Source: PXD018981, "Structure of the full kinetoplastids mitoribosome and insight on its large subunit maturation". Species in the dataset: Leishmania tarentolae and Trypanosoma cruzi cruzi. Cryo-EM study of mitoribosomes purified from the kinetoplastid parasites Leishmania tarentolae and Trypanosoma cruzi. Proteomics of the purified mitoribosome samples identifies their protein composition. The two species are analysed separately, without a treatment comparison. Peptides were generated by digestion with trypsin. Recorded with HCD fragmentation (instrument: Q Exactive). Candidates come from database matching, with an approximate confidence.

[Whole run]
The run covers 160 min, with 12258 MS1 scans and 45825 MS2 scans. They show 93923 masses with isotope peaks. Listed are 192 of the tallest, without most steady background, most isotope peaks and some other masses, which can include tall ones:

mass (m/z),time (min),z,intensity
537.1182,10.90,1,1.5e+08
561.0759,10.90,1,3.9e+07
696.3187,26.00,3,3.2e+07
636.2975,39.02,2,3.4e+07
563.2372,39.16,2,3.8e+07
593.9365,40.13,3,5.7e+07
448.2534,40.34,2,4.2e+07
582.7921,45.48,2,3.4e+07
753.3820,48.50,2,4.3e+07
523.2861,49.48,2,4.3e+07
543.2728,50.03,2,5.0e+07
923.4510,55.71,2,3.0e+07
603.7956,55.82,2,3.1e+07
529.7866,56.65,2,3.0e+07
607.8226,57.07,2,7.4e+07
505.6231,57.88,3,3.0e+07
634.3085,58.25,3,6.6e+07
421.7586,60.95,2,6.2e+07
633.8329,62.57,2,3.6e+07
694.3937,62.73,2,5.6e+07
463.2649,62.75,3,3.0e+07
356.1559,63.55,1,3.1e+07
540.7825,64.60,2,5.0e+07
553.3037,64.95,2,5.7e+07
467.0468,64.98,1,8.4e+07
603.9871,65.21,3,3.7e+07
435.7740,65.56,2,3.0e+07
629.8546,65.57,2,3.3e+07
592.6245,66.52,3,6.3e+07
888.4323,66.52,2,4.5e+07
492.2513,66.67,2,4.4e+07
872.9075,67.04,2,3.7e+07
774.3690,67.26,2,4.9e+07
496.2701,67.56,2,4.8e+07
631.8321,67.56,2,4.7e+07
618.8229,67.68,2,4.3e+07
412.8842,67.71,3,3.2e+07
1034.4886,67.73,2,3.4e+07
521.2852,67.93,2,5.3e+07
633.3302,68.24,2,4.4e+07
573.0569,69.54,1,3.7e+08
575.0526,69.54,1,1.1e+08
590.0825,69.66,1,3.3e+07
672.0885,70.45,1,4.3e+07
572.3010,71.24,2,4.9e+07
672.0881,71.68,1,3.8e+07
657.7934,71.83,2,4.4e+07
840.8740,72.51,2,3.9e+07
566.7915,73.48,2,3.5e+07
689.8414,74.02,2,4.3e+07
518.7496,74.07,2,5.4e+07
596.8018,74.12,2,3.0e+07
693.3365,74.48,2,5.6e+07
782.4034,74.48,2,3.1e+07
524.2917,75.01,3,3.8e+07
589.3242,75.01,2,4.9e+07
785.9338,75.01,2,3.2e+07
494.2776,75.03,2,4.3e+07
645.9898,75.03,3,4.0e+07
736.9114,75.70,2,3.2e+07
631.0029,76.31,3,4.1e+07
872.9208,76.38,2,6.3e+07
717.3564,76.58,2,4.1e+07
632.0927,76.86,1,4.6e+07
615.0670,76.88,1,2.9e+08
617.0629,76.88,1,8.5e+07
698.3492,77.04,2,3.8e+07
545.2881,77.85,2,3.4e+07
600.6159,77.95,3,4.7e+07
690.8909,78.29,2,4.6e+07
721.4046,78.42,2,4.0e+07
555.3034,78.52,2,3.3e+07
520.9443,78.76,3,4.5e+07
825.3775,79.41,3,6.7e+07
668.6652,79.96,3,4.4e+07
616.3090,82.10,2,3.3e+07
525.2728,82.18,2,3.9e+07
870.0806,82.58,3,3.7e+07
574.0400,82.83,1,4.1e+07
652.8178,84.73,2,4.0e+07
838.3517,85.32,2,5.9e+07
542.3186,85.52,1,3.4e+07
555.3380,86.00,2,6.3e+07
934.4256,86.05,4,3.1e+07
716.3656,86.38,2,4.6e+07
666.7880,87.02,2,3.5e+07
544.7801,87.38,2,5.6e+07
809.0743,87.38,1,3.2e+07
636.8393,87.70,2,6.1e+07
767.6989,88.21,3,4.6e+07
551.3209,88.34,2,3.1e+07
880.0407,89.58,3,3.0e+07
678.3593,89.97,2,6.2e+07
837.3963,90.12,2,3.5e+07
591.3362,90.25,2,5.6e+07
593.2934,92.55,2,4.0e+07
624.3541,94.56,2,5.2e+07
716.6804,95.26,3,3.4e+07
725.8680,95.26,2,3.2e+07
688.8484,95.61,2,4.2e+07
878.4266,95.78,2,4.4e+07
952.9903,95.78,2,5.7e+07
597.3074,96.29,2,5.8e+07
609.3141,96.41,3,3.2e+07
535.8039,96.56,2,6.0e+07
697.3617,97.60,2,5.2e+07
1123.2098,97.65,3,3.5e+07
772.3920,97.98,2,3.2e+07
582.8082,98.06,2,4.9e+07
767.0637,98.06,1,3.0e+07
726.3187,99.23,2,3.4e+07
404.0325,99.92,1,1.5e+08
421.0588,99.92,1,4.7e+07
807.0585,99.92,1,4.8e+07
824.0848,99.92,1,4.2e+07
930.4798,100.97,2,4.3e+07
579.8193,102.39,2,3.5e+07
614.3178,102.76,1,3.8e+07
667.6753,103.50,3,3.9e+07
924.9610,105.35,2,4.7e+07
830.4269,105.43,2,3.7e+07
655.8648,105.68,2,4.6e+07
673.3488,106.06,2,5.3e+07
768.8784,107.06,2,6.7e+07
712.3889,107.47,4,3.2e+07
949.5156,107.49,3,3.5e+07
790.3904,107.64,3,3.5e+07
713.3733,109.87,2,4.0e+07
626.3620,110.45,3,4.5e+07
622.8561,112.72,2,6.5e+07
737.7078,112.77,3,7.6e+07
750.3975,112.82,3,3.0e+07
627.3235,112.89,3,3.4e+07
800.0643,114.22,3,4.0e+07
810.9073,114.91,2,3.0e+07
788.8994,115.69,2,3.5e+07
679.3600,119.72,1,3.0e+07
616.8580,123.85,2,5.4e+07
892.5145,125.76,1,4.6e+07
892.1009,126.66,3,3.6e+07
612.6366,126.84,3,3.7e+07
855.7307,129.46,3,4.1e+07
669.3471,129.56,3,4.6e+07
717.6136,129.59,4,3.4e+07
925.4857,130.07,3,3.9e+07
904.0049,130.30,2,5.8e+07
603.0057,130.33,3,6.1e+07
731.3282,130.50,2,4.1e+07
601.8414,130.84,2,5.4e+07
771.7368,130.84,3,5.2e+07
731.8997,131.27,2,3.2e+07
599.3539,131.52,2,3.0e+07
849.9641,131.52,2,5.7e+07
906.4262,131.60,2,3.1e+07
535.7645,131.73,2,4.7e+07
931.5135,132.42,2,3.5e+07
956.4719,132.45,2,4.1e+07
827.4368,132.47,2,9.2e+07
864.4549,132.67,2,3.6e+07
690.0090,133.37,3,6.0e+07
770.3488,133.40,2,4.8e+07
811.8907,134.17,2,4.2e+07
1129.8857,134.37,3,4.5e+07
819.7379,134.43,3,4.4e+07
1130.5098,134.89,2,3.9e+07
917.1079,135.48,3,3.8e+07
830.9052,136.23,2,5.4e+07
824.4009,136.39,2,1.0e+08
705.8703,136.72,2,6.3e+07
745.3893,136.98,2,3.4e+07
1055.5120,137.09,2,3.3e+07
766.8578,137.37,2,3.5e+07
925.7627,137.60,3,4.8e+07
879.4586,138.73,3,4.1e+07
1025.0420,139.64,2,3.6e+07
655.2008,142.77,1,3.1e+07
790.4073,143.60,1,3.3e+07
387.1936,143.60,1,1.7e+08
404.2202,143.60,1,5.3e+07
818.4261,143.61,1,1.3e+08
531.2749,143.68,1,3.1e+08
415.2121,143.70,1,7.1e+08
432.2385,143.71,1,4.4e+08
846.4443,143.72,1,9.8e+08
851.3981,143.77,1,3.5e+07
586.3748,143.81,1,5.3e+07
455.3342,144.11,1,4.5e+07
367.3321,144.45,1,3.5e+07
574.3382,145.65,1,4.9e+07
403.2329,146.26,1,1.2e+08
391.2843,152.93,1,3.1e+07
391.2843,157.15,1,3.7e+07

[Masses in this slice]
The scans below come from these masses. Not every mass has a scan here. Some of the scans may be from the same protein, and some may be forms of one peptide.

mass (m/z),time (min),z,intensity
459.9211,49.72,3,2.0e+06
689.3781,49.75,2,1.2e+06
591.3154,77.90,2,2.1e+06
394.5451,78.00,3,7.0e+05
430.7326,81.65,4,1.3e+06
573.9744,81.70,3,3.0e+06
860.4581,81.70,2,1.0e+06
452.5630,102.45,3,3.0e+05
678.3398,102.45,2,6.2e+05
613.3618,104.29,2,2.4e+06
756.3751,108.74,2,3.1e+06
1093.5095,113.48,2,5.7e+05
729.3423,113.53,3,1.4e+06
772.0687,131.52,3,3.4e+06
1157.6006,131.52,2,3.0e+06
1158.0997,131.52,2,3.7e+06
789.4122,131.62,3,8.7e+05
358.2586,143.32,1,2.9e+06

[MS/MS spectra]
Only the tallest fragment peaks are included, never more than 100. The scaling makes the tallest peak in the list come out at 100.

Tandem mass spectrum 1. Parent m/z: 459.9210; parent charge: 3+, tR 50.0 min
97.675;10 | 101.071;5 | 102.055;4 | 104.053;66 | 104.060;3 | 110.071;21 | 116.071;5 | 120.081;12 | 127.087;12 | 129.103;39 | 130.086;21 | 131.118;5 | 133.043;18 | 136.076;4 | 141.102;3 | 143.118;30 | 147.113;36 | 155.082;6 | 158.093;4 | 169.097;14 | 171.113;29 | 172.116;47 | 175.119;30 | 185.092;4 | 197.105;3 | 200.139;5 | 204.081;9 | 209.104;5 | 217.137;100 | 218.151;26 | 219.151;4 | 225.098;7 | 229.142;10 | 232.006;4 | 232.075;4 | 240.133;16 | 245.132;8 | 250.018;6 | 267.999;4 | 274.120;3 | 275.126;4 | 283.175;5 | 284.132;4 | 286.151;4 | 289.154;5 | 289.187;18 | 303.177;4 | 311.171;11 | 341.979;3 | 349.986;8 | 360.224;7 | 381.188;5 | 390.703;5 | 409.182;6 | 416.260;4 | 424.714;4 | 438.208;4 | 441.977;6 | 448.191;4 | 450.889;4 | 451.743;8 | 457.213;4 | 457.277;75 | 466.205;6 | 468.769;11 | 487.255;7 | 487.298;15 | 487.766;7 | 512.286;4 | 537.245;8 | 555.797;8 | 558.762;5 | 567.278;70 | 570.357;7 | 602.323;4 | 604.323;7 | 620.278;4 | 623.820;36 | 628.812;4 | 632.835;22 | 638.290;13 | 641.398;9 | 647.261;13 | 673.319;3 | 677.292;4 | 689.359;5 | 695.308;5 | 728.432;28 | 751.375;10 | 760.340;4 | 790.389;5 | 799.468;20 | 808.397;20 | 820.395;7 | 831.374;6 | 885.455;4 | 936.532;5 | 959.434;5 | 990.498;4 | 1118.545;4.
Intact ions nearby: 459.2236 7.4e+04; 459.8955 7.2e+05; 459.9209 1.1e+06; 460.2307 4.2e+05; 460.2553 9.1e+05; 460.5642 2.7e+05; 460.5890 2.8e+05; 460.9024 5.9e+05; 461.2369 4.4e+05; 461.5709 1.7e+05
Interpreted peaks: y1+ +K at 147.113; y2+ +A at 218.151; y3+ +A at 289.187; y4+ +A at 360.224; y5+ +P at 457.277; y5++ at 229.142; y6+ +L at 570.357; y7+ +A at 641.398; y8+ +S at 728.432; y9+ +A at 799.468; y10+ +H at 936.532; y10++ at 468.769; y11++ +S at 512.286; y12++ +S at 555.797; y13++ +P at 604.323; y14++ +G at 632.835; b2+ +LG at 171.113; b9+ at 808.397; y1-H2O+ at 129.103; y1-NH3+ at 130.086; y2-H2O+ at 200.139; y14-H2O++ at 623.820; b9-H2O+ at 790.389; a2+ at 143.118; int(PAA) at 240.133; int(PAAA) at 311.171; int(PSSH) at 409.182; Imm-H at 110.071
Interpretation: LGPSSHASALPAAAK
Conf.: 0.99
Could also be: none close
From: Uncharacterized protein (LtaPh_3510900, A0A640KU04)

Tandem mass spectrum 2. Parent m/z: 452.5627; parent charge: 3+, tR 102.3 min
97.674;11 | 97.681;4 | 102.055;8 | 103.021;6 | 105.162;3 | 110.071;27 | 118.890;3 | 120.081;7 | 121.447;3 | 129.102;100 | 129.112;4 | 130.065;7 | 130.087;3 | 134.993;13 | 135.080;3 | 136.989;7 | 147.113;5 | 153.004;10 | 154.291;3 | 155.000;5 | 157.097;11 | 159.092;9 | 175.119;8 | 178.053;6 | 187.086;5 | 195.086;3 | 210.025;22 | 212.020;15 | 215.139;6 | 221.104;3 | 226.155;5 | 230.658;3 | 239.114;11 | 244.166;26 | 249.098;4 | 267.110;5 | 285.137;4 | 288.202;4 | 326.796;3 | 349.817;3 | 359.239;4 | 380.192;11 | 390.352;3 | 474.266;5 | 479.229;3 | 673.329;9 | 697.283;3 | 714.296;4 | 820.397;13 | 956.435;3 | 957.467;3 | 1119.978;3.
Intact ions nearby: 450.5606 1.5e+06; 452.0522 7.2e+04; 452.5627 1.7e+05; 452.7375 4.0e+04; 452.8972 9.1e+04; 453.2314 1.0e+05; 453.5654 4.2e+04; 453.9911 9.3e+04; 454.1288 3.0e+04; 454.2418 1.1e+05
Interpreted peaks: y1+ +K at 147.113; y2+ +P at 244.166; y5+ +WNE at 673.329; y6+ +F at 820.397; y7+ +H at 957.467; y7++ at 479.229; b2+ +GV at 157.097; y1-NH3+ at 130.087; y2-H2O+ at 226.155; a2+ at 129.102; int(EH-CO) at 239.114; int(EH-H2O) at 249.098; int(EH) at 267.110; int(HF) at 285.137; int(LEH) at 380.192; Imm-E at 102.055; Imm-H at 110.071; Imm-F at 120.081; Imm-W at 159.092
Interpretation: GVLEHFWNEPK
Conf.: 0.99
Could also be: none close
From: Uncharacterized protein (LtaPh_3510900, A0A640KU04)

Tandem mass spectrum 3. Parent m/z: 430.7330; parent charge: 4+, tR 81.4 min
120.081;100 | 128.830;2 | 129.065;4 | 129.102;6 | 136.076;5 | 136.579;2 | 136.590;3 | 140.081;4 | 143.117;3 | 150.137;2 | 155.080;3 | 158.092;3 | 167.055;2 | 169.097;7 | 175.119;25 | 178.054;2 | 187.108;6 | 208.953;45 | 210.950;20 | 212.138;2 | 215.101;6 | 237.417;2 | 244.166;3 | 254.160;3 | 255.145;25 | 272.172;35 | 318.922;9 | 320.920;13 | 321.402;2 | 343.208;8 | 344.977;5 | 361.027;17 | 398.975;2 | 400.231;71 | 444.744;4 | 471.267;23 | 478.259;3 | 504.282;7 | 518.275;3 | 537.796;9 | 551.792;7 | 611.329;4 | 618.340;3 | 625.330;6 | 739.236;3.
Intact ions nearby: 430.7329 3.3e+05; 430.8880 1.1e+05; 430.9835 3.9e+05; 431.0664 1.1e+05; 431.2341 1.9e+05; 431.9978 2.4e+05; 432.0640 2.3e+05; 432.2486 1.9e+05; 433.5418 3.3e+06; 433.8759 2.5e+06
Interpreted peaks: y1+ +R at 175.119; y2+ +P at 272.172; y2++ at 136.590; y3+ +A at 343.208; y4+ +G at 400.231; y5+ +A at 471.267; y6+ +F at 618.340; b2+ +VD at 215.101; b8++ at 478.259; b9++ +F at 551.792; b10++ +F at 625.330; y1-NH3+ at 158.092; y2-H2O+ at 254.160; y2-NH3+ at 255.145; a2+ at 187.108; int(AG) at 129.065; int(PA) at 169.097; Imm-F at 120.081; Imm-Y at 136.076
Interpretation: VDPARRPYFFAGAPR
Conf.: 0.99
Could also be: none close
From: Uncharacterized protein (LtaPh_3510900, A0A640KU04)

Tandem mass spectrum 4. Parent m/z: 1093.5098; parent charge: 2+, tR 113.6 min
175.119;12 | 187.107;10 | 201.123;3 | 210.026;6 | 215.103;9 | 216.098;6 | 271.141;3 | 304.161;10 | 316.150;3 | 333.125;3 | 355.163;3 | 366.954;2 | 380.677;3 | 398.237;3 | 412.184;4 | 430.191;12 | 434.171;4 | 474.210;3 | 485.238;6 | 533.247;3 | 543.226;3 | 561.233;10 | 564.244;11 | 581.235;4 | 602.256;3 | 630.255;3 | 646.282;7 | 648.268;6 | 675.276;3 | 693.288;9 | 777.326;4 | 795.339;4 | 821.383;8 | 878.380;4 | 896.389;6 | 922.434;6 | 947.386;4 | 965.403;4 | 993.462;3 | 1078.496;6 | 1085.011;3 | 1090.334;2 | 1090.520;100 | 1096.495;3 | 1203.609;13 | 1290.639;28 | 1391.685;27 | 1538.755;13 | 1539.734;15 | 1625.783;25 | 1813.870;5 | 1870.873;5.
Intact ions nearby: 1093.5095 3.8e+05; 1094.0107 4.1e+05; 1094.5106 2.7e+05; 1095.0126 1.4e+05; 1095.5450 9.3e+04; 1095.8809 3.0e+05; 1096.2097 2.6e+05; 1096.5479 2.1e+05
Interpreted peaks: y1+ +R at 175.119; y2+ +E at 304.161; y4+ +ME at 564.244; y5+ +E at 693.288; y6+ +K at 821.383; y7+ +T at 922.434; y8+ +A at 993.462; y9+ +P at 1090.520; y10+ +L at 1203.609; y11+ +S at 1290.639; y12+ +T at 1391.685; y13+ +F at 1538.755; y14+ +S at 1625.783; y17+ +GGM at 1870.873; b2+ +DV at 215.103; b3+ +T at 316.150; b5+ +GG at 430.191; b6+ +M at 561.233; b7+ +S at 648.268; b8+ +F at 795.339; b9+ +T at 896.389; b11+ +SL at 1096.495; y5-H2O+ at 675.276; b4-H2O+ at 355.163; b5-H2O+ at 412.184; b6-H2O+ at 543.226; b7-H2O+ at 630.255; b8-H2O+ at 777.326; b9-H2O+ at 878.380; b10-H2O+ at 965.403; b11-H2O+ at 1078.496; a2+ at 187.107; prec-NH3++ at 1085.011; int(VT) at 201.123; int(TGG) at 216.098; int(GGMS) at 333.125
Interpretation: DVTGGMSFTSLPATKEMEER
Conf.: 0.99
Could also be: none close
From: Uncharacterized protein (LtaPh_3510900, A0A640KU04)

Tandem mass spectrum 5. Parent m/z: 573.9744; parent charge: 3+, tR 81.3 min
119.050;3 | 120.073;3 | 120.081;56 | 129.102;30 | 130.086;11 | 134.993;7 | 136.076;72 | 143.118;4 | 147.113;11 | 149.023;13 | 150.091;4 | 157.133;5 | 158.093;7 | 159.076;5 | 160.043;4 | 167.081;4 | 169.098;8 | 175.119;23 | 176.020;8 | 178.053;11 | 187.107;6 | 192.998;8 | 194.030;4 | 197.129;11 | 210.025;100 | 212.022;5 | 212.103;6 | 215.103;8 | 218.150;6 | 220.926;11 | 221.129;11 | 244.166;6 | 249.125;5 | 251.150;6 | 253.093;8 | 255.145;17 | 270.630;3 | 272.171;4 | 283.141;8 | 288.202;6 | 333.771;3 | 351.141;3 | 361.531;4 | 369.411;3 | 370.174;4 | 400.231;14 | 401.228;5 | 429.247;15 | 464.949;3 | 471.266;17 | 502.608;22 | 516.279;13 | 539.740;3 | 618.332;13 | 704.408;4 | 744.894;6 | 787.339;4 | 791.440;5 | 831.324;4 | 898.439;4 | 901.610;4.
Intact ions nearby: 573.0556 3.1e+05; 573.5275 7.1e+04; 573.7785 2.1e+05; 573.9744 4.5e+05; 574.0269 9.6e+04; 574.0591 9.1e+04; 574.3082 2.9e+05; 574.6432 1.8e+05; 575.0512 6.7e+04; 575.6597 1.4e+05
Same neutral mass as scan 3, at another charge and at about the same time. Shared peaks include scan 3's b2+, y1+, y2+, y4+, y5+ and y6+.
Interpreted peaks: y1+ +R at 175.119; y2+ +P at 272.171; y4+ +GA at 400.231; y5+ +A at 471.266; y6+ +F at 618.332; y13+++ at 502.608; b2+ +VD at 215.103; y1-NH3+ at 158.093; y2-NH3+ at 255.145; y13-NH3++ at 744.894; a2+ at 187.107; Imm-F at 120.081; Imm-Y at 136.076
Interpretation: VDPARRPYFFAGAPR
Conf.: 0.90
Could also be: none close
From: Uncharacterized protein (LtaPh_3510900, A0A640KU04)

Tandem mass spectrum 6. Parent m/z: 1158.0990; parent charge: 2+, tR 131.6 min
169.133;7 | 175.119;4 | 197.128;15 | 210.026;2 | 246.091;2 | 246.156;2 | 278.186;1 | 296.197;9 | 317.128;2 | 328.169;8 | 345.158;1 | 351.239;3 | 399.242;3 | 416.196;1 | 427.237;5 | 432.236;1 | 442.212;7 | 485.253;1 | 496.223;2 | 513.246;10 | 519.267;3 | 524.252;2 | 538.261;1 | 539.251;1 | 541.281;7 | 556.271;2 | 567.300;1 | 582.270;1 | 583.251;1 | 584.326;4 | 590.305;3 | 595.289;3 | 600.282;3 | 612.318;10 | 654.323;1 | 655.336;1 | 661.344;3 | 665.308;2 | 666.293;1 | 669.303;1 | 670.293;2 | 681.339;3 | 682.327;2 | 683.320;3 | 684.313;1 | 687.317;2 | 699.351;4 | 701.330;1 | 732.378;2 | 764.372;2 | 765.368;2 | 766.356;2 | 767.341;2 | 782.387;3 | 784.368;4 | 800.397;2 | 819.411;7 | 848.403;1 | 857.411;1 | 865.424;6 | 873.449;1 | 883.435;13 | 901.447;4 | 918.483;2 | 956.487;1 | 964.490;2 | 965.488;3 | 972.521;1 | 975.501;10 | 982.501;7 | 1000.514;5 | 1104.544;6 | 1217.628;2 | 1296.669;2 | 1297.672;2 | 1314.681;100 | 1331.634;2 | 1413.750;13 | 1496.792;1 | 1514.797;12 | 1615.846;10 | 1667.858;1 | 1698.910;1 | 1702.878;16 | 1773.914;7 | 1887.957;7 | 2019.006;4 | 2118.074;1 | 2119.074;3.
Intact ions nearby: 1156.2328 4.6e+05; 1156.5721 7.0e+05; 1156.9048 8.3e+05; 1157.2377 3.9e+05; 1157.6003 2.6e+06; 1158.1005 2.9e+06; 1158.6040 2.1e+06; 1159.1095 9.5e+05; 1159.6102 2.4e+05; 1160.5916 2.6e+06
Interpreted peaks: y1+ +R at 175.119; y2+ +A at 246.156; y3+ +W at 432.236; y4+ +S at 519.267; y5+ +A at 590.305; y6+ +A at 661.344; y7+ +A at 732.378; y8+ +S at 819.411; y9+ +V at 918.483; y10+ +G at 975.501; y11+ +E at 1104.544; y12+ +I at 1217.628; y13+ +P at 1314.681; y14+ +V at 1413.750; y15+ +T at 1514.797; y16+ +T at 1615.846; y17+ +S at 1702.878; y18+ +A at 1773.914; y19+ +N at 1887.957; y20+ +M at 2019.006; y21+ +V at 2118.074; b2+ +VP at 197.128; b3+ +V at 296.197; b4+ +M at 427.237; b5+ +N at 541.281; b6+ +A at 612.318; b7+ +S at 699.351; b8+ +T at 800.397; b9+ +T at 901.447; b10+ +V at 1000.514; y13-H2O+ at 1296.669; y15-H2O+ at 1496.792; b3-H2O+ at 278.186; b5-NH3+ at 524.252; b6-NH3+ at 595.289; b7-H2O+ at 681.339; b7-NH3+ at 682.327; b8-H2O+ at 782.387; b9-H2O+ at 883.435; b10-H2O+ at 982.501; a2+ at 169.133; a4+ at 399.242; a6+ at 584.326; a9+ at 873.449; a10+ at 972.521; int(MN) at 246.091; int(MNA) at 317.128; int(PVM) at 328.169; int(VMN) at 345.158; int(VMNA) at 416.196; int(PVMN) at 442.212; int(PVMNA) at 513.246; int(PVMNAS) at 600.282; y13-H2O+ isotope at 1297.672; y21+ isotope at 2119.074
Interpretation: VPVMNASTTVPIEGVSAAASWAR as its M+1 isotope
Conf.: 0.99
Could also be: none close
From: Uncharacterized protein (LtaPh_3510900, A0A640KU04)

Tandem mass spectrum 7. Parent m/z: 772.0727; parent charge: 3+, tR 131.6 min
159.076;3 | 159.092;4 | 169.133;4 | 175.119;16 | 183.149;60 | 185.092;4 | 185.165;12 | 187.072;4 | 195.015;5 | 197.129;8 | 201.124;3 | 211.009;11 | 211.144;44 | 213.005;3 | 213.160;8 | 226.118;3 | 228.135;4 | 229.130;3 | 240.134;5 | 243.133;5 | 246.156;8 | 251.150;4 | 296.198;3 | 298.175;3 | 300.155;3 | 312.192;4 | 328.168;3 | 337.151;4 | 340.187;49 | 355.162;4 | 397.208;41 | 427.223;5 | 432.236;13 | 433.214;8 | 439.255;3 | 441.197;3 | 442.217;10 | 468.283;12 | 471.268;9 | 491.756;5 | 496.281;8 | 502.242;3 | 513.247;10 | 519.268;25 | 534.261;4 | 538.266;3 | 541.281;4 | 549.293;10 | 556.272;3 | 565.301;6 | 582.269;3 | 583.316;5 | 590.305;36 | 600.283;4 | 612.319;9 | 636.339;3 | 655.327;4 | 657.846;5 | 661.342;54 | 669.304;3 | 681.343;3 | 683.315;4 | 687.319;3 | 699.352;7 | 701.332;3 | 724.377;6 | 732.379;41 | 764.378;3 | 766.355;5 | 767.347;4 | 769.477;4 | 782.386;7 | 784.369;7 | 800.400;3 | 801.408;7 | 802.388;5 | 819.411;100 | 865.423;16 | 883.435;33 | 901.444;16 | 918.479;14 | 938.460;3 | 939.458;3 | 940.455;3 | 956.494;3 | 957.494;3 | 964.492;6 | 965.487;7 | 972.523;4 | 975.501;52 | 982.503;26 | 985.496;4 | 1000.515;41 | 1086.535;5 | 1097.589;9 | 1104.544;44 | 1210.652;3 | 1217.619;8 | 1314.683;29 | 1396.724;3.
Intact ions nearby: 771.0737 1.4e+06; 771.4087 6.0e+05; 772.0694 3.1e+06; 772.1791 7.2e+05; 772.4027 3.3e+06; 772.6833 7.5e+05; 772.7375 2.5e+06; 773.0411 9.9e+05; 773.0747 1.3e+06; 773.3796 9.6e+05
Interpreted peaks: y1+ +R at 175.119; y2+ +A at 246.156; y3+ +W at 432.236; y4+ +S at 519.268; y5+ +A at 590.305; y6+ +A at 661.342; y7+ +A at 732.379; y8+ +S at 819.411; y9+ +V at 918.479; y10+ +G at 975.501; y11+ +E at 1104.544; y12+ +I at 1217.619; y13+ +P at 1314.683; y13++ at 657.846; b2+ +VP at 197.129; b3+ +V at 296.198; b5+ +MN at 541.281; b6+ +A at 612.319; b7+ +S at 699.352; b8+ +T at 800.400; b9+ +T at 901.444; b10+ +V at 1000.515; b12+ +PI at 1210.652; b14+ +EG at 1396.724; y2-NH3+ at 229.130; y4-NH3+ at 502.242; y8-H2O+ at 801.408; y8-NH3+ at 802.388; y10-H2O+ at 957.494; y11-H2O+ at 1086.535; b7-H2O+ at 681.343; b8-H2O+ at 782.386; b9-H2O+ at 883.435; b10-H2O+ at 982.503; a2+ at 169.133; a10+ at 972.523; int(AS) at 159.076; int(PI-CO) at 183.149; int(EG) at 187.072; int(TV) at 201.124; int(PI) at 211.144; int(IE) at 243.133; int(TVP) at 298.175; int(IEG) at 300.155; int(PVM) at 328.168; int(PIE) at 340.187; int(PIEG) at 397.208; int(VPIE) at 439.255; int(PIEGV) at 496.281; int(PVMNA) at 513.247; int(PVMNAS) at 600.283; Imm-W at 159.092
Interpretation: VPVMNASTTVPIEGVSAAASWAR
Conf.: 0.90
Could also be: none close
From: Uncharacterized protein (LtaPh_3510900, A0A640KU04)

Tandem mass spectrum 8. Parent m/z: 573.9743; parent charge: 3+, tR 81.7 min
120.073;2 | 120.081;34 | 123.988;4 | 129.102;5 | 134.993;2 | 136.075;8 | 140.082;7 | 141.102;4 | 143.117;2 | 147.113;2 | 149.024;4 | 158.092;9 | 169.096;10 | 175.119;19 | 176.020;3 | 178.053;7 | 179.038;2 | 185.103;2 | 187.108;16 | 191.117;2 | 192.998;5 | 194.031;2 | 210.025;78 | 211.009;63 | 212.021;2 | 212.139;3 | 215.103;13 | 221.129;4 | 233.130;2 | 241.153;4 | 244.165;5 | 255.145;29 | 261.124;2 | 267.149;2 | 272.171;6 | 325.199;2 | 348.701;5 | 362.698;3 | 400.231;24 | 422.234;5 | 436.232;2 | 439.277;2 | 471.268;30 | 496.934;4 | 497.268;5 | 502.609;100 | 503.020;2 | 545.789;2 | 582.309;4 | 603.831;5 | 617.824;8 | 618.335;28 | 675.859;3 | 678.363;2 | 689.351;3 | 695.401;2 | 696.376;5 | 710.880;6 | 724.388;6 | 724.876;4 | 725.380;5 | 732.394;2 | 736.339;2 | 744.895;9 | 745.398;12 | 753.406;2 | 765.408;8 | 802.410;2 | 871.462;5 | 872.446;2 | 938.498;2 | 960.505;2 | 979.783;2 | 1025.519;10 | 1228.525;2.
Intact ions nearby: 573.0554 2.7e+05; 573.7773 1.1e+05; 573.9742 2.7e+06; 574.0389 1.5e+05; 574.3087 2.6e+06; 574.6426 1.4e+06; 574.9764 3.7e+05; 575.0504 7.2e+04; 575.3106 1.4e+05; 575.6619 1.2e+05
Same precursor as scan 5 and at about the same time. The peaks in common include scan 5's b2+, y1+, y2+, y4+, y5+, y6+ and y13+++.
Interpreted peaks: y1+ +R at 175.119; y2+ +P at 272.171; y4+ +GA at 400.231; y5+ +A at 471.268; y6+ +F at 618.335; y7+ +F at 765.408; y9+ +PY at 1025.519; y13++ at 753.406; y13+++ at 502.609; b2+ +VD at 215.103; b6+ at 695.401; b12++ at 689.351; b13++ +A at 724.876; y1-NH3+ at 158.092; y2-NH3+ at 255.145; y3-H2O+ at 325.199; y12-NH3++ at 696.376; y13-NH3++ at 744.895; y14-NH3++ at 802.410; b6-NH3+ at 678.363; a2+ at 187.108; Imm-F at 120.081; Imm-Y at 136.075; b13++ isotope at 725.380; y13-NH3++ isotope at 745.398
Interpretation: VDPARRPYFFAGAPR
Conf.: 0.99
Could also be: none close
From: Uncharacterized protein (LtaPh_3510900, A0A640KU04)

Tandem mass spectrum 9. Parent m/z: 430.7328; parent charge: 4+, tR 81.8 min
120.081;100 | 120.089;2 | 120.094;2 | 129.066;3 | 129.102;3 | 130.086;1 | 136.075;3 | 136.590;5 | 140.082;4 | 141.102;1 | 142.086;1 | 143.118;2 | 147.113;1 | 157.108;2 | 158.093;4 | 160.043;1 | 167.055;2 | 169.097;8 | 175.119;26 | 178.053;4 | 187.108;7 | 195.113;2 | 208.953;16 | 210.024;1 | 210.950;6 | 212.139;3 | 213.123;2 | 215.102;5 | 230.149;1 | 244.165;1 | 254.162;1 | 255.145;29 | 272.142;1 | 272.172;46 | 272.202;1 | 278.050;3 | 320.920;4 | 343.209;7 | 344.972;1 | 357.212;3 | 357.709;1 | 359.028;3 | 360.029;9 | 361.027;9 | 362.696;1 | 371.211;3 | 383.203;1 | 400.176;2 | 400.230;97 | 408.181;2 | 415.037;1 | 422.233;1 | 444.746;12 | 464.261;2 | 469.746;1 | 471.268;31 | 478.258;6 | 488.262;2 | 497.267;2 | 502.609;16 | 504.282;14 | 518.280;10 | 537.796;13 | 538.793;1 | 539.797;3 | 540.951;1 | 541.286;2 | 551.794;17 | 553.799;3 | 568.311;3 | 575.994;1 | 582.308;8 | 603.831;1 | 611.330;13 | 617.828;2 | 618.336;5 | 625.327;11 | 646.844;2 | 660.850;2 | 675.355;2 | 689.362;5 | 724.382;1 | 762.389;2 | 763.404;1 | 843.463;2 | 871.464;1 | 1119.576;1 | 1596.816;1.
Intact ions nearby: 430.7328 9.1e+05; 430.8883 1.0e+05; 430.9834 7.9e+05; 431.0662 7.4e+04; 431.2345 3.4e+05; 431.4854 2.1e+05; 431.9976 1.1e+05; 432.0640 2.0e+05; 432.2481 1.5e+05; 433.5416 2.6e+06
Same neutral mass as scan 5, in a different charge state and at about the same time. Shared peaks include scan 5's b2+, y1+, y2+, y4+, y5+, y6+ and y13+++.
Interpreted peaks: y1+ +R at 175.119; y2+ +P at 272.172; y2++ at 136.590; y3+ +A at 343.209; y4+ +G at 400.230; y5+ +A at 471.268; y6+ +F at 618.336; y7++ +F at 383.203; y13+++ at 502.609; y14+++ +D at 540.951; b2+ +VD at 215.102; b8++ at 478.258; b9++ +F at 551.794; b10++ +F at 625.327; b11++ +A at 660.850; b12++ +G at 689.362; y1-H2O+ at 157.108; y1-NH3+ at 158.093; y2-H2O+ at 254.162; y2-NH3+ at 255.145; b8-NH3++ at 469.746; a2+ at 187.108; int(AG) at 129.066; int(PA-CO) at 141.102; int(PA) at 169.097; Imm-F at 120.081; Imm-Y at 136.075; y14+++ isotope at 541.286
Interpretation: VDPARRPYFFAGAPR
Conf.: 0.99
Could also be: none close
From: Uncharacterized protein (LtaPh_3510900, A0A640KU04)

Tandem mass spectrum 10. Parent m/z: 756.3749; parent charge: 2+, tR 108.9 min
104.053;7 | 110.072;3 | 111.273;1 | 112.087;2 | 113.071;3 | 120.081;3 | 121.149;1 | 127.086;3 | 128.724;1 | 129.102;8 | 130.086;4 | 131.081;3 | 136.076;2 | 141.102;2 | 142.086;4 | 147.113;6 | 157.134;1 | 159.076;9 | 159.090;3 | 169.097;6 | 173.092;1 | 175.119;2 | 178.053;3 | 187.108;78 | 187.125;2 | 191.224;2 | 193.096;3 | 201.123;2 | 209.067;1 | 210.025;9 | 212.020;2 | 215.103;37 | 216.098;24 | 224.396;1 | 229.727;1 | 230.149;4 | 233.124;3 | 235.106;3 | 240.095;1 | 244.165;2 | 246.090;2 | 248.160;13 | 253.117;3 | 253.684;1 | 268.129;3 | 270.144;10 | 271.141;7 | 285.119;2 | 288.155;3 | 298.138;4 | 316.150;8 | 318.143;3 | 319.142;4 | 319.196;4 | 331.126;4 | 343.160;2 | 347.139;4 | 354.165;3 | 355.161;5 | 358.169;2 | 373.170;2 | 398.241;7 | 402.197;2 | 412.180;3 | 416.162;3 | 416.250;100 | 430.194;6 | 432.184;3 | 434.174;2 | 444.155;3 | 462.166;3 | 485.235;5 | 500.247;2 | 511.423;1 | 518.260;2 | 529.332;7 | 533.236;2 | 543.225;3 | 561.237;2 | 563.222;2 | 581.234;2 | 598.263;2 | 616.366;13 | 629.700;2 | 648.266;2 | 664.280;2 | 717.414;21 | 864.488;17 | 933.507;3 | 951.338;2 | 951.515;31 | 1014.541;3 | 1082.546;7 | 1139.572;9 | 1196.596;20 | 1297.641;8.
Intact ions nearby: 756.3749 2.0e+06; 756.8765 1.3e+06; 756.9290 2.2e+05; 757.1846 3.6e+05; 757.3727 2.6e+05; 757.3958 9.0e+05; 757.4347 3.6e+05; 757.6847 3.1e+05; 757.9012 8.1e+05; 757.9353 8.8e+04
Relative to scan 4, the neutral mass is about 674.27 Da lighter. Recurring here: scan 4's b2+, b3+, b5+, b6+ and b7+. Shifted by that mass: that scan's y6+ to 147.113 (y1+ here), y7+ to 248.160 (y2+ here), y8+ to 319.196 (y3+ here), y9+ to 416.250 (y4+ here), y10+ to 529.332 (y5+ here).
Interpreted peaks: y1+ +K at 147.113; y2+ +T at 248.160; y3+ +A at 319.196; y4+ +P at 416.250; y5+ +L at 529.332; y6+ +S at 616.366; y7+ +T at 717.414; y8+ +F at 864.488; y9+ +S at 951.515; y10+ +M at 1082.546; y11+ +G at 1139.572; y12+ +G at 1196.596; y13+ +T at 1297.641; b2+ +DV at 215.103; b3+ +T at 316.150; b4+ +G at 373.170; b5+ +G at 430.194; b6+ +M at 561.237; b7+ +S at 648.266; y1-H2O+ at 129.102; y1-NH3+ at 130.086; y2-H2O+ at 230.149; y4-H2O+ at 398.241; y9-H2O+ at 933.507; b3-H2O+ at 298.138; b4-H2O+ at 355.161; b5-H2O+ at 412.180; b6-H2O+ at 543.225; a2+ at 187.108; a3+ at 288.155; a5+ at 402.197; a6+ at 533.236; int(TG-CO) at 131.081; int(PA-CO) at 141.102; int(TG) at 159.076; int(PA) at 169.097; int(AT) at 173.092; int(VT) at 201.123; int(TGG) at 216.098; int(SF) at 235.106; int(GGM) at 246.090; int(PAT) at 270.144; int(TGGM) at 347.139; Imm-M at 104.053; Imm-F at 120.081
Interpretation: DVTGGMSFTSLPATK
Conf.: 0.99
Could also be: none close
From: Uncharacterized protein (LtaPh_3510900, A0A640KU04)

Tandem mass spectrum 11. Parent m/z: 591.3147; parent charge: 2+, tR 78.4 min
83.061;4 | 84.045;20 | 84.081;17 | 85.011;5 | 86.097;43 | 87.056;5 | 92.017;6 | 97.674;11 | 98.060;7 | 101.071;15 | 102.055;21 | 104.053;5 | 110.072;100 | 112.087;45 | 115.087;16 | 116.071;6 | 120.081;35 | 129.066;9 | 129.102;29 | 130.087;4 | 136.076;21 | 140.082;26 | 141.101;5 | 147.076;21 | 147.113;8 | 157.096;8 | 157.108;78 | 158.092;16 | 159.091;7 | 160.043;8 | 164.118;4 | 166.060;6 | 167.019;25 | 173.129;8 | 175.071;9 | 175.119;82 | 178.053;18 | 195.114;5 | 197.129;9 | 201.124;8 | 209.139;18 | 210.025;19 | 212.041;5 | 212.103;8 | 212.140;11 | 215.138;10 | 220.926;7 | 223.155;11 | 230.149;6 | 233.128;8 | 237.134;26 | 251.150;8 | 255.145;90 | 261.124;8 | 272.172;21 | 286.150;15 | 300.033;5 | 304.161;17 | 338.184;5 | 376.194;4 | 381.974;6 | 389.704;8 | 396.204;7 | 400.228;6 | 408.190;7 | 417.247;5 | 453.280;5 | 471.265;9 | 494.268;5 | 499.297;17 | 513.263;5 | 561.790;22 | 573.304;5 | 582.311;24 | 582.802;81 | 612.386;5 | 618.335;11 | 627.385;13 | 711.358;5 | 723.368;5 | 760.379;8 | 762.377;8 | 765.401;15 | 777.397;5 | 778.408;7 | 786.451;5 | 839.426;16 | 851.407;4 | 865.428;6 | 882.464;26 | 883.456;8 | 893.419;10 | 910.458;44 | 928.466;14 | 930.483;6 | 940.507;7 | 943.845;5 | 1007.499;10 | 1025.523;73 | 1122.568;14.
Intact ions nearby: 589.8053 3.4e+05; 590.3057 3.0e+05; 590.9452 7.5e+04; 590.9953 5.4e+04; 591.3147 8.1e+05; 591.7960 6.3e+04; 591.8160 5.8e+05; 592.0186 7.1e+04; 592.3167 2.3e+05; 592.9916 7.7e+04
Relative to scan 8, the neutral mass is about 538.29 Da lighter. The peaks in common include that scan's y1+, y2+, y4+, y5+, y6+, y7+ and y9+.
Interpreted peaks: y1+ +R at 175.119; y2+ +P at 272.172; y4+ +GA at 400.228; y5+ +A at 471.265; y6+ +F at 618.335; y7+ +F at 765.401; y8+ +Y at 928.466; y9+ +P at 1025.523; y9++ at 513.263; b5+ at 711.358; b7+ +AG at 839.426; b8+ +A at 910.458; b9+ +P at 1007.499; y1-H2O+ at 157.108; y1-NH3+ at 158.092; y2-NH3+ at 255.145; b2-NH3+ at 237.134; b8-NH3+ at 893.419; a8+ at 882.464; prec-H2O++ at 582.311; prec-NH3++ at 582.802; int(PYF) at 408.190; Imm-R-NH3 at 112.087; Imm-F at 120.081; Imm-Y at 136.076
Interpretation: RPYFFAGAPR
Conf.: 0.99
Could also be: none close
From: Uncharacterized protein (LtaPh_3510900, A0A640KU04)

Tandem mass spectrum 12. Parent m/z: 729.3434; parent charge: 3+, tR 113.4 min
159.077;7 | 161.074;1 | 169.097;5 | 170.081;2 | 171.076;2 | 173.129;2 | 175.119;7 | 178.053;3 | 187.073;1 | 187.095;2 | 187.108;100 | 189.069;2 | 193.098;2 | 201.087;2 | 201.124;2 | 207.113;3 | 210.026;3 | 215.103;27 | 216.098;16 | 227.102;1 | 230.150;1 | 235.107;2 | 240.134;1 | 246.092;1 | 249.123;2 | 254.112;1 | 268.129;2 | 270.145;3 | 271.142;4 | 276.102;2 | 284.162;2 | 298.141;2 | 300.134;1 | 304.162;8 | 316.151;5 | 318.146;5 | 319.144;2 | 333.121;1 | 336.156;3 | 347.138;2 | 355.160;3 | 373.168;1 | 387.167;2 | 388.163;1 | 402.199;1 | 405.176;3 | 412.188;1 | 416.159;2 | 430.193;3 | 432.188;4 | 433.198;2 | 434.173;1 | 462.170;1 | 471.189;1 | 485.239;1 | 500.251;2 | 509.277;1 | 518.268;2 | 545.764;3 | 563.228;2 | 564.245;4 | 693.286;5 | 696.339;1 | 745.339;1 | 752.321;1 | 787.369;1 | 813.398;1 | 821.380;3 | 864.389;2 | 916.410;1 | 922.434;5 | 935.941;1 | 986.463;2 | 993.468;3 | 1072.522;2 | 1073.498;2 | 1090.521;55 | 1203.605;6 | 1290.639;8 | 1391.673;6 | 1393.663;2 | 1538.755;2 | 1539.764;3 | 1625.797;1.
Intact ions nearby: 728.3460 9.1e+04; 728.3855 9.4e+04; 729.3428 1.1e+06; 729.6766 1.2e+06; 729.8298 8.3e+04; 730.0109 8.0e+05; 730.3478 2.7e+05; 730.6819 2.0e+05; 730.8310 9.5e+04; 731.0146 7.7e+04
The same neutral mass as scan 4, at another charge and at about the same time. Recurring here: scan 4's y7+, y8+, y9+, y10+, y11+, y12+, y13+ and y14+.
Interpreted peaks: y1+ +R at 175.119; y2+ +E at 304.162; y4+ +ME at 564.245; y5+ +E at 693.286; y6+ +K at 821.380; y7+ +T at 922.434; y8+ +A at 993.468; y9+ +P at 1090.521; y9++ at 545.764; y10+ +L at 1203.605; y11+ +S at 1290.639; y12+ +T at 1391.673; y12++ at 696.339; y13+ +F at 1538.755; y14+ +S at 1625.797; y14++ at 813.398; y17++ +GGM at 935.941; y18++ +T at 986.463; b2+ +DV at 215.103; b3+ +T at 316.151; b4+ +G at 373.168; b5+ +G at 430.193; y9-H2O+ at 1072.522; y9-NH3+ at 1073.498; b3-H2O+ at 298.141; b4-H2O+ at 355.160; b5-H2O+ at 412.188; a2+ at 187.108; a5+ at 402.199; int(TG) at 159.077; int(GM-CO) at 161.074; int(PA) at 169.097; int(VT-CO) at 173.129; int(GM) at 189.069; int(VT) at 201.124; int(SF-CO) at 207.113; int(TGG) at 216.098; int(TK) at 230.150; int(SF) at 235.107; int(GGM) at 246.092; int(FT) at 249.123; int(PAT) at 270.145; int(GMS) at 276.102; int(SFT-H2O) at 318.146; int(GGMS) at 333.121; int(SFT) at 336.156; int(TGGM) at 347.138; y13+ isotope at 1539.764
Interpretation: DVTGGMSFTSLPATKEMEER
Conf.: 0.99
Could also be: none close
From: Uncharacterized protein (LtaPh_3510900, A0A640KU04)

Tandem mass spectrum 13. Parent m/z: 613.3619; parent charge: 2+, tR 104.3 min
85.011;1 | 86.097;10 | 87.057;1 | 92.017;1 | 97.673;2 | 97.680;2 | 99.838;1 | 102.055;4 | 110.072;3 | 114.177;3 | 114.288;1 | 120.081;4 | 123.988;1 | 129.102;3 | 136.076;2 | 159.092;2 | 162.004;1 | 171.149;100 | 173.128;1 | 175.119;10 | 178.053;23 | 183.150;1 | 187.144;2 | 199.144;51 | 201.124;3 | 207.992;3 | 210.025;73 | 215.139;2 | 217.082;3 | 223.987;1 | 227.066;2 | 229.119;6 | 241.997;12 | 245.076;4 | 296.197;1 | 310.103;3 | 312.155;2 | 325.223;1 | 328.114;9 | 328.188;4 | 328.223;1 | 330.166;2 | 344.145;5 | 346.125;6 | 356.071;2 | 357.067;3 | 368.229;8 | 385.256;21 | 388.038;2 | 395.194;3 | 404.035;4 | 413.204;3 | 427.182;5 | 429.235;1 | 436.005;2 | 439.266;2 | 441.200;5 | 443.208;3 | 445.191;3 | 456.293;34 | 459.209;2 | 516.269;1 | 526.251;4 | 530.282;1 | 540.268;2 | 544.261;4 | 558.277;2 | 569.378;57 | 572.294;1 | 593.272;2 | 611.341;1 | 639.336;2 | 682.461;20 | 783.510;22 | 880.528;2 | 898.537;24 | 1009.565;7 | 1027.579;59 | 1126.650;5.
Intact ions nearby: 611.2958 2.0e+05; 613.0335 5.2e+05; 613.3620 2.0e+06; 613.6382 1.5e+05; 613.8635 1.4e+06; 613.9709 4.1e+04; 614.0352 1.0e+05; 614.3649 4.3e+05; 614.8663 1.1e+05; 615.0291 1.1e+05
Interpreted peaks: y1+ +R at 175.119; y3+ +PL at 385.256; y4+ +A at 456.293; y5+ +L at 569.378; y6+ +I at 682.461; y7+ +T at 783.510; y8+ +D at 898.537; y9+ +E at 1027.579; y10+ +V at 1126.650; b2+ +VV at 199.144; b3+ +E at 328.188; b5+ +DT at 544.261; y3-NH3+ at 368.229; y4-NH3+ at 439.266; y8-H2O+ at 880.528; y9-H2O+ at 1009.565; b5-H2O+ at 526.251; b6-H2O+ at 639.336; a2+ at 171.149; a5+ at 516.269; int(TI-CO) at 187.144; int(VE-CO) at 201.124; int(TI) at 215.139; int(DT) at 217.082; int(ED-H2O) at 227.066; int(VE) at 229.119; int(ED) at 245.076; int(DTI-H2O) at 312.155; int(EDT-H2O) at 328.114; int(TIL) at 328.223; int(DTI) at 330.166; int(VED) at 344.145; int(EDT) at 346.125; int(VEDT) at 445.191; int(EDTI) at 459.209; Imm-L/I at 86.097; Imm-E at 102.055
Interpretation: VVEDTILAPLR
Conf.: 0.99
Could also be: none close
From: Uncharacterized protein (LtaPh_3510900, A0A640KU04)

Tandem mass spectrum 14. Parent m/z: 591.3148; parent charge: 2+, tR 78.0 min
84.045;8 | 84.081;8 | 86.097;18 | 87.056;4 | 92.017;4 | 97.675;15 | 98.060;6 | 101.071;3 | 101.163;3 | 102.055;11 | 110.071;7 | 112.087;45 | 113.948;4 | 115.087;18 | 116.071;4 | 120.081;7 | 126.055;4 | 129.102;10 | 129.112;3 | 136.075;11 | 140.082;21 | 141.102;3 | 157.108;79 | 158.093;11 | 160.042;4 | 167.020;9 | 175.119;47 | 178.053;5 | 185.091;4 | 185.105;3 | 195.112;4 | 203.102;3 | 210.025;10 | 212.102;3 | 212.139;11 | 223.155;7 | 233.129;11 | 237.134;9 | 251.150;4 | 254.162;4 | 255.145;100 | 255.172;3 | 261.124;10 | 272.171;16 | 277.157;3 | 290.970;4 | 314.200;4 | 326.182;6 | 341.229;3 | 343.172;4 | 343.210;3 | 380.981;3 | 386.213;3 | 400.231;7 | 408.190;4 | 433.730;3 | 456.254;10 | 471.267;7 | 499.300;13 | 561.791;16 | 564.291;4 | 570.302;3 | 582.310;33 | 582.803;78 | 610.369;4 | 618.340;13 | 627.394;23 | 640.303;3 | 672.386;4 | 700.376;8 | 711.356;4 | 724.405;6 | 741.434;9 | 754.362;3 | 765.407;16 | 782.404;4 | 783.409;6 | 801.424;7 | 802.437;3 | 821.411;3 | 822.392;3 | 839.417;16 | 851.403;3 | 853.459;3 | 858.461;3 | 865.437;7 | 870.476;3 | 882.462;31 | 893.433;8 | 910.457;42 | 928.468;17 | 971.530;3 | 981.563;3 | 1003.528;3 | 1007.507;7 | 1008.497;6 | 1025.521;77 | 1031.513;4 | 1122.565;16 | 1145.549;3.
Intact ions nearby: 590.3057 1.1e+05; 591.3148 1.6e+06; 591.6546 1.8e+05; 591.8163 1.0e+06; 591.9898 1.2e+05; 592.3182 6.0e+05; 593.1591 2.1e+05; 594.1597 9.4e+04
The same precursor as scan 11 and at about the same time. Shared peaks include scan 11's y1+, y2+, y4+, y5+, y6+, y7+, y8+ and y9+.
Interpreted peaks: y1+ +R at 175.119; y2+ +P at 272.171; y3+ +A at 343.210; y4+ +G at 400.231; y5+ +A at 471.267; y6+ +F at 618.340; y7+ +F at 765.407; y8+ +Y at 928.468; y9+ +P at 1025.521; b2+ +RP at 254.162; b4+ +YF at 564.291; b5+ +F at 711.356; b6+ +A at 782.404; b7+ +G at 839.417; b8+ +A at 910.457; b9+ +P at 1007.507; y1-H2O+ at 157.108; y1-NH3+ at 158.093; y2-NH3+ at 255.145; y3-NH3+ at 326.182; y9-NH3+ at 1008.497; b2-NH3+ at 237.134; b7-H2O+ at 821.411; b7-NH3+ at 822.392; b8-NH3+ at 893.433; a1+ at 129.112; a8+ at 882.462; prec-H2O++ at 582.310; prec-NH3++ at 582.803; int(PY-CO) at 233.129; int(PY) at 261.124; int(PYF) at 408.190; Imm-R-NH3 at 112.087; Imm-F at 120.081; Imm-Y at 136.075
Interpretation: RPYFFAGAPR
Conf.: 0.99
Could also be: none close
From: Uncharacterized protein (LtaPh_3510900, A0A640KU04)
Another precursor seems to contribute: DARLPFTTENPNLRK [z=3] - b3+ at 343.172; b4+ at 456.254; y5+ at 627.394; b6+ at 700.376; y6+ at 741.434; b7+ at 801.424; y7+ at 870.476; y8+ at 971.530; b9+ at 1031.513

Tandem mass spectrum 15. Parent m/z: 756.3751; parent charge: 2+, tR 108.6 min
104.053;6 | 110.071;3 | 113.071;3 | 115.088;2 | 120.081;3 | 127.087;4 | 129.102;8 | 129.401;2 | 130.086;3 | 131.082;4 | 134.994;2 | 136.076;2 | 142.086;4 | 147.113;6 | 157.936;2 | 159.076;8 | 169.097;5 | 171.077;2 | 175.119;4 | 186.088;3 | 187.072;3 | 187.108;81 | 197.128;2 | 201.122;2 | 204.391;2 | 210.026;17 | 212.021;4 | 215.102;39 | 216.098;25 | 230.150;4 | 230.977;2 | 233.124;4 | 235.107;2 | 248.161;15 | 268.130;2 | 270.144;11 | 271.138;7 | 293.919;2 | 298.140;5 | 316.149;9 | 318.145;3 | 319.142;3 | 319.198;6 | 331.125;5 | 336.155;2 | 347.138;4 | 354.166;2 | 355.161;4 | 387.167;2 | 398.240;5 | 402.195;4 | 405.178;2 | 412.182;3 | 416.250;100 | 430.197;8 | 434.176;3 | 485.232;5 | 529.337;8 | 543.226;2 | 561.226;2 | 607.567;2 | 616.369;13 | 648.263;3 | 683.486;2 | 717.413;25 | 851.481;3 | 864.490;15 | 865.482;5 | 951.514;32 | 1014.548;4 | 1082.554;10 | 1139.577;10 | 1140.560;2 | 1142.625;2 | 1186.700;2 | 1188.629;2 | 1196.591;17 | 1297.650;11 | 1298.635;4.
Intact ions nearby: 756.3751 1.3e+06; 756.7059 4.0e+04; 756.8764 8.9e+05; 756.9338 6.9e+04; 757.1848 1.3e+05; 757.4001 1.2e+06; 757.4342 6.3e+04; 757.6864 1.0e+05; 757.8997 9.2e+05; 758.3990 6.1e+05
Same precursor as scan 10 and at about the same time. Shared peaks include that scan's y6+, y7+, y8+, y9+, y10+, y11+, y12+ and y13+.
Interpreted peaks: y1+ +K at 147.113; y2+ +T at 248.161; y3+ +A at 319.198; y4+ +P at 416.250; y5+ +L at 529.337; y6+ +S at 616.369; y7+ +T at 717.413; y8+ +F at 864.490; y9+ +S at 951.514; y10+ +M at 1082.554; y11+ +G at 1139.577; y12+ +G at 1196.591; y13+ +T at 1297.650; b2+ +DV at 215.102; b3+ +T at 316.149; b5+ +GG at 430.197; b6+ +M at 561.226; b7+ +S at 648.263; y1-H2O+ at 129.102; y1-NH3+ at 130.086; y2-H2O+ at 230.150; y4-H2O+ at 398.240; b3-H2O+ at 298.140; b4-H2O+ at 355.161; b5-H2O+ at 412.182; b6-H2O+ at 543.226; a2+ at 187.108; a5+ at 402.195; int(TG-CO) at 131.082; int(TG) at 159.076; int(PA) at 169.097; int(VT) at 201.122; int(TGG) at 216.098; int(SF) at 235.107; int(PAT) at 270.144; int(SFT-H2O) at 318.145; int(SFT) at 336.155; int(TGGM) at 347.138; Imm-M at 104.053; Imm-F at 120.081
Interpretation: DVTGGMSFTSLPATK
Conf.: 0.99
Could also be: none close
From: Uncharacterized protein (LtaPh_3510900, A0A640KU04)

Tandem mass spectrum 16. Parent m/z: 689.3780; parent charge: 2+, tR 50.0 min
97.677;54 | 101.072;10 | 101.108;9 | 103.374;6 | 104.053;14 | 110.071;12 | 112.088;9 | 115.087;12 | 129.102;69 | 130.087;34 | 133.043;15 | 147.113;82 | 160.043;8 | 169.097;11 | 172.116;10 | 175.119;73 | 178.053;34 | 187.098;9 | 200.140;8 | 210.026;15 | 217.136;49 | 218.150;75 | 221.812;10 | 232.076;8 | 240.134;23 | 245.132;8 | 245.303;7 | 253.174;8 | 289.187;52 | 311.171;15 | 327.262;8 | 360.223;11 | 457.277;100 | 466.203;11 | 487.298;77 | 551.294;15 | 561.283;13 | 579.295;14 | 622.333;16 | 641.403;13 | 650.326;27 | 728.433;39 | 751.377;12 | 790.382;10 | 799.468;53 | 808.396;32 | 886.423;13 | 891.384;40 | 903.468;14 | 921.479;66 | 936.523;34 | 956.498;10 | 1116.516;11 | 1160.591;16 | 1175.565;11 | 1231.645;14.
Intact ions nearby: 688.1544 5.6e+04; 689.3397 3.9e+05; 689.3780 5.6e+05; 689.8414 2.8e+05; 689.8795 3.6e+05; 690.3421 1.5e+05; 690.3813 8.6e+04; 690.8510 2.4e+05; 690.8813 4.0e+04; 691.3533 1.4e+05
Same neutral mass as scan 1, at another charge and at about the same time. Shared peaks include that scan's y2+, y3+, y4+, y5+, y7+, y8+, y9+ and y10+.
Interpreted peaks: y1+ +K at 147.113; y2+ +A at 218.150; y3+ +A at 289.187; y4+ +A at 360.223; y5+ +P at 457.277; y7+ +AL at 641.403; y8+ +S at 728.433; y9+ +A at 799.468; y10+ +H at 936.523; b6+ at 579.295; b7+ +A at 650.326; b9+ +SA at 808.396; b10+ +L at 921.479; b14+ at 1231.645; y1-H2O+ at 129.102; y1-NH3+ at 130.087; y2-H2O+ at 200.140; b6-H2O+ at 561.283; b9-H2O+ at 790.382; b10-H2O+ at 903.468; a6+ at 551.294; a7+ at 622.333; int(PA) at 169.097; int(PAA) at 240.134; int(PAAA) at 311.171; Imm-K at 101.108; Imm-H at 110.071
Interpretation: LGPSSHASALPAAAK
Conf.: 0.99
Could also be: none close
From: Uncharacterized protein (LtaPh_3510900, A0A640KU04)

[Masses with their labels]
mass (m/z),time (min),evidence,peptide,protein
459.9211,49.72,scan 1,LGPSSHASALPAAAK,Uncharacterized protein (A0A640KU04)
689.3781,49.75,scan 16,LGPSSHASALPAAAK,Uncharacterized protein (A0A640KU04)
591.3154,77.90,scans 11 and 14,RPYFFAGAPR,Uncharacterized protein (A0A640KU04)
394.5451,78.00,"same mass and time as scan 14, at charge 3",RPYFFAGAPR,Uncharacterized protein (A0A640KU04)
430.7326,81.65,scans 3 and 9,VDPARRPYFFAGAPR,Uncharacterized protein (A0A640KU04)
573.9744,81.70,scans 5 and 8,VDPARRPYFFAGAPR,Uncharacterized protein (A0A640KU04)
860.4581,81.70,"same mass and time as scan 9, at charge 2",VDPARRPYFFAGAPR,Uncharacterized protein (A0A640KU04)
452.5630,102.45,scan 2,GVLEHFWNEPK,Uncharacterized protein (A0A640KU04)
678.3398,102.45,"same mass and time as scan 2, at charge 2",GVLEHFWNEPK,Uncharacterized protein (A0A640KU04)
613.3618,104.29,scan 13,VVEDTILAPLR,Uncharacterized protein (A0A640KU04)
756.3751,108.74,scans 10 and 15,DVTGGMSFTSLPATK,Uncharacterized protein (A0A640KU04)
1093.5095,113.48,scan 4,DVTGGMSFTSLPATKEMEER,Uncharacterized protein (A0A640KU04)
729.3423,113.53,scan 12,DVTGGMSFTSLPATKEMEER,Uncharacterized protein (A0A640KU04)
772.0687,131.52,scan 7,VPVMNASTTVPIEGVSAAASWAR,Uncharacterized protein (A0A640KU04)
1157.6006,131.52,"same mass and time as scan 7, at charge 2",VPVMNASTTVPIEGVSAAASWAR,Uncharacterized protein (A0A640KU04)
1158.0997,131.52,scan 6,VPVMNASTTVPIEGVSAAASWAR as its M+1 isotope,Uncharacterized protein (A0A640KU04)
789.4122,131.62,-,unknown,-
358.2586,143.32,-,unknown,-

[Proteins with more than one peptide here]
- Scans 1, 2, 3, 4, 5, 6, 7, 8, 9, 10, 11, 12, 13, 14, 15 and 16: 8 peptides of Uncharacterized protein (LtaPh_3510900, A0A640KU04). These scans cover residues 143-195, 216-237 and 246-265 of its 805 residues.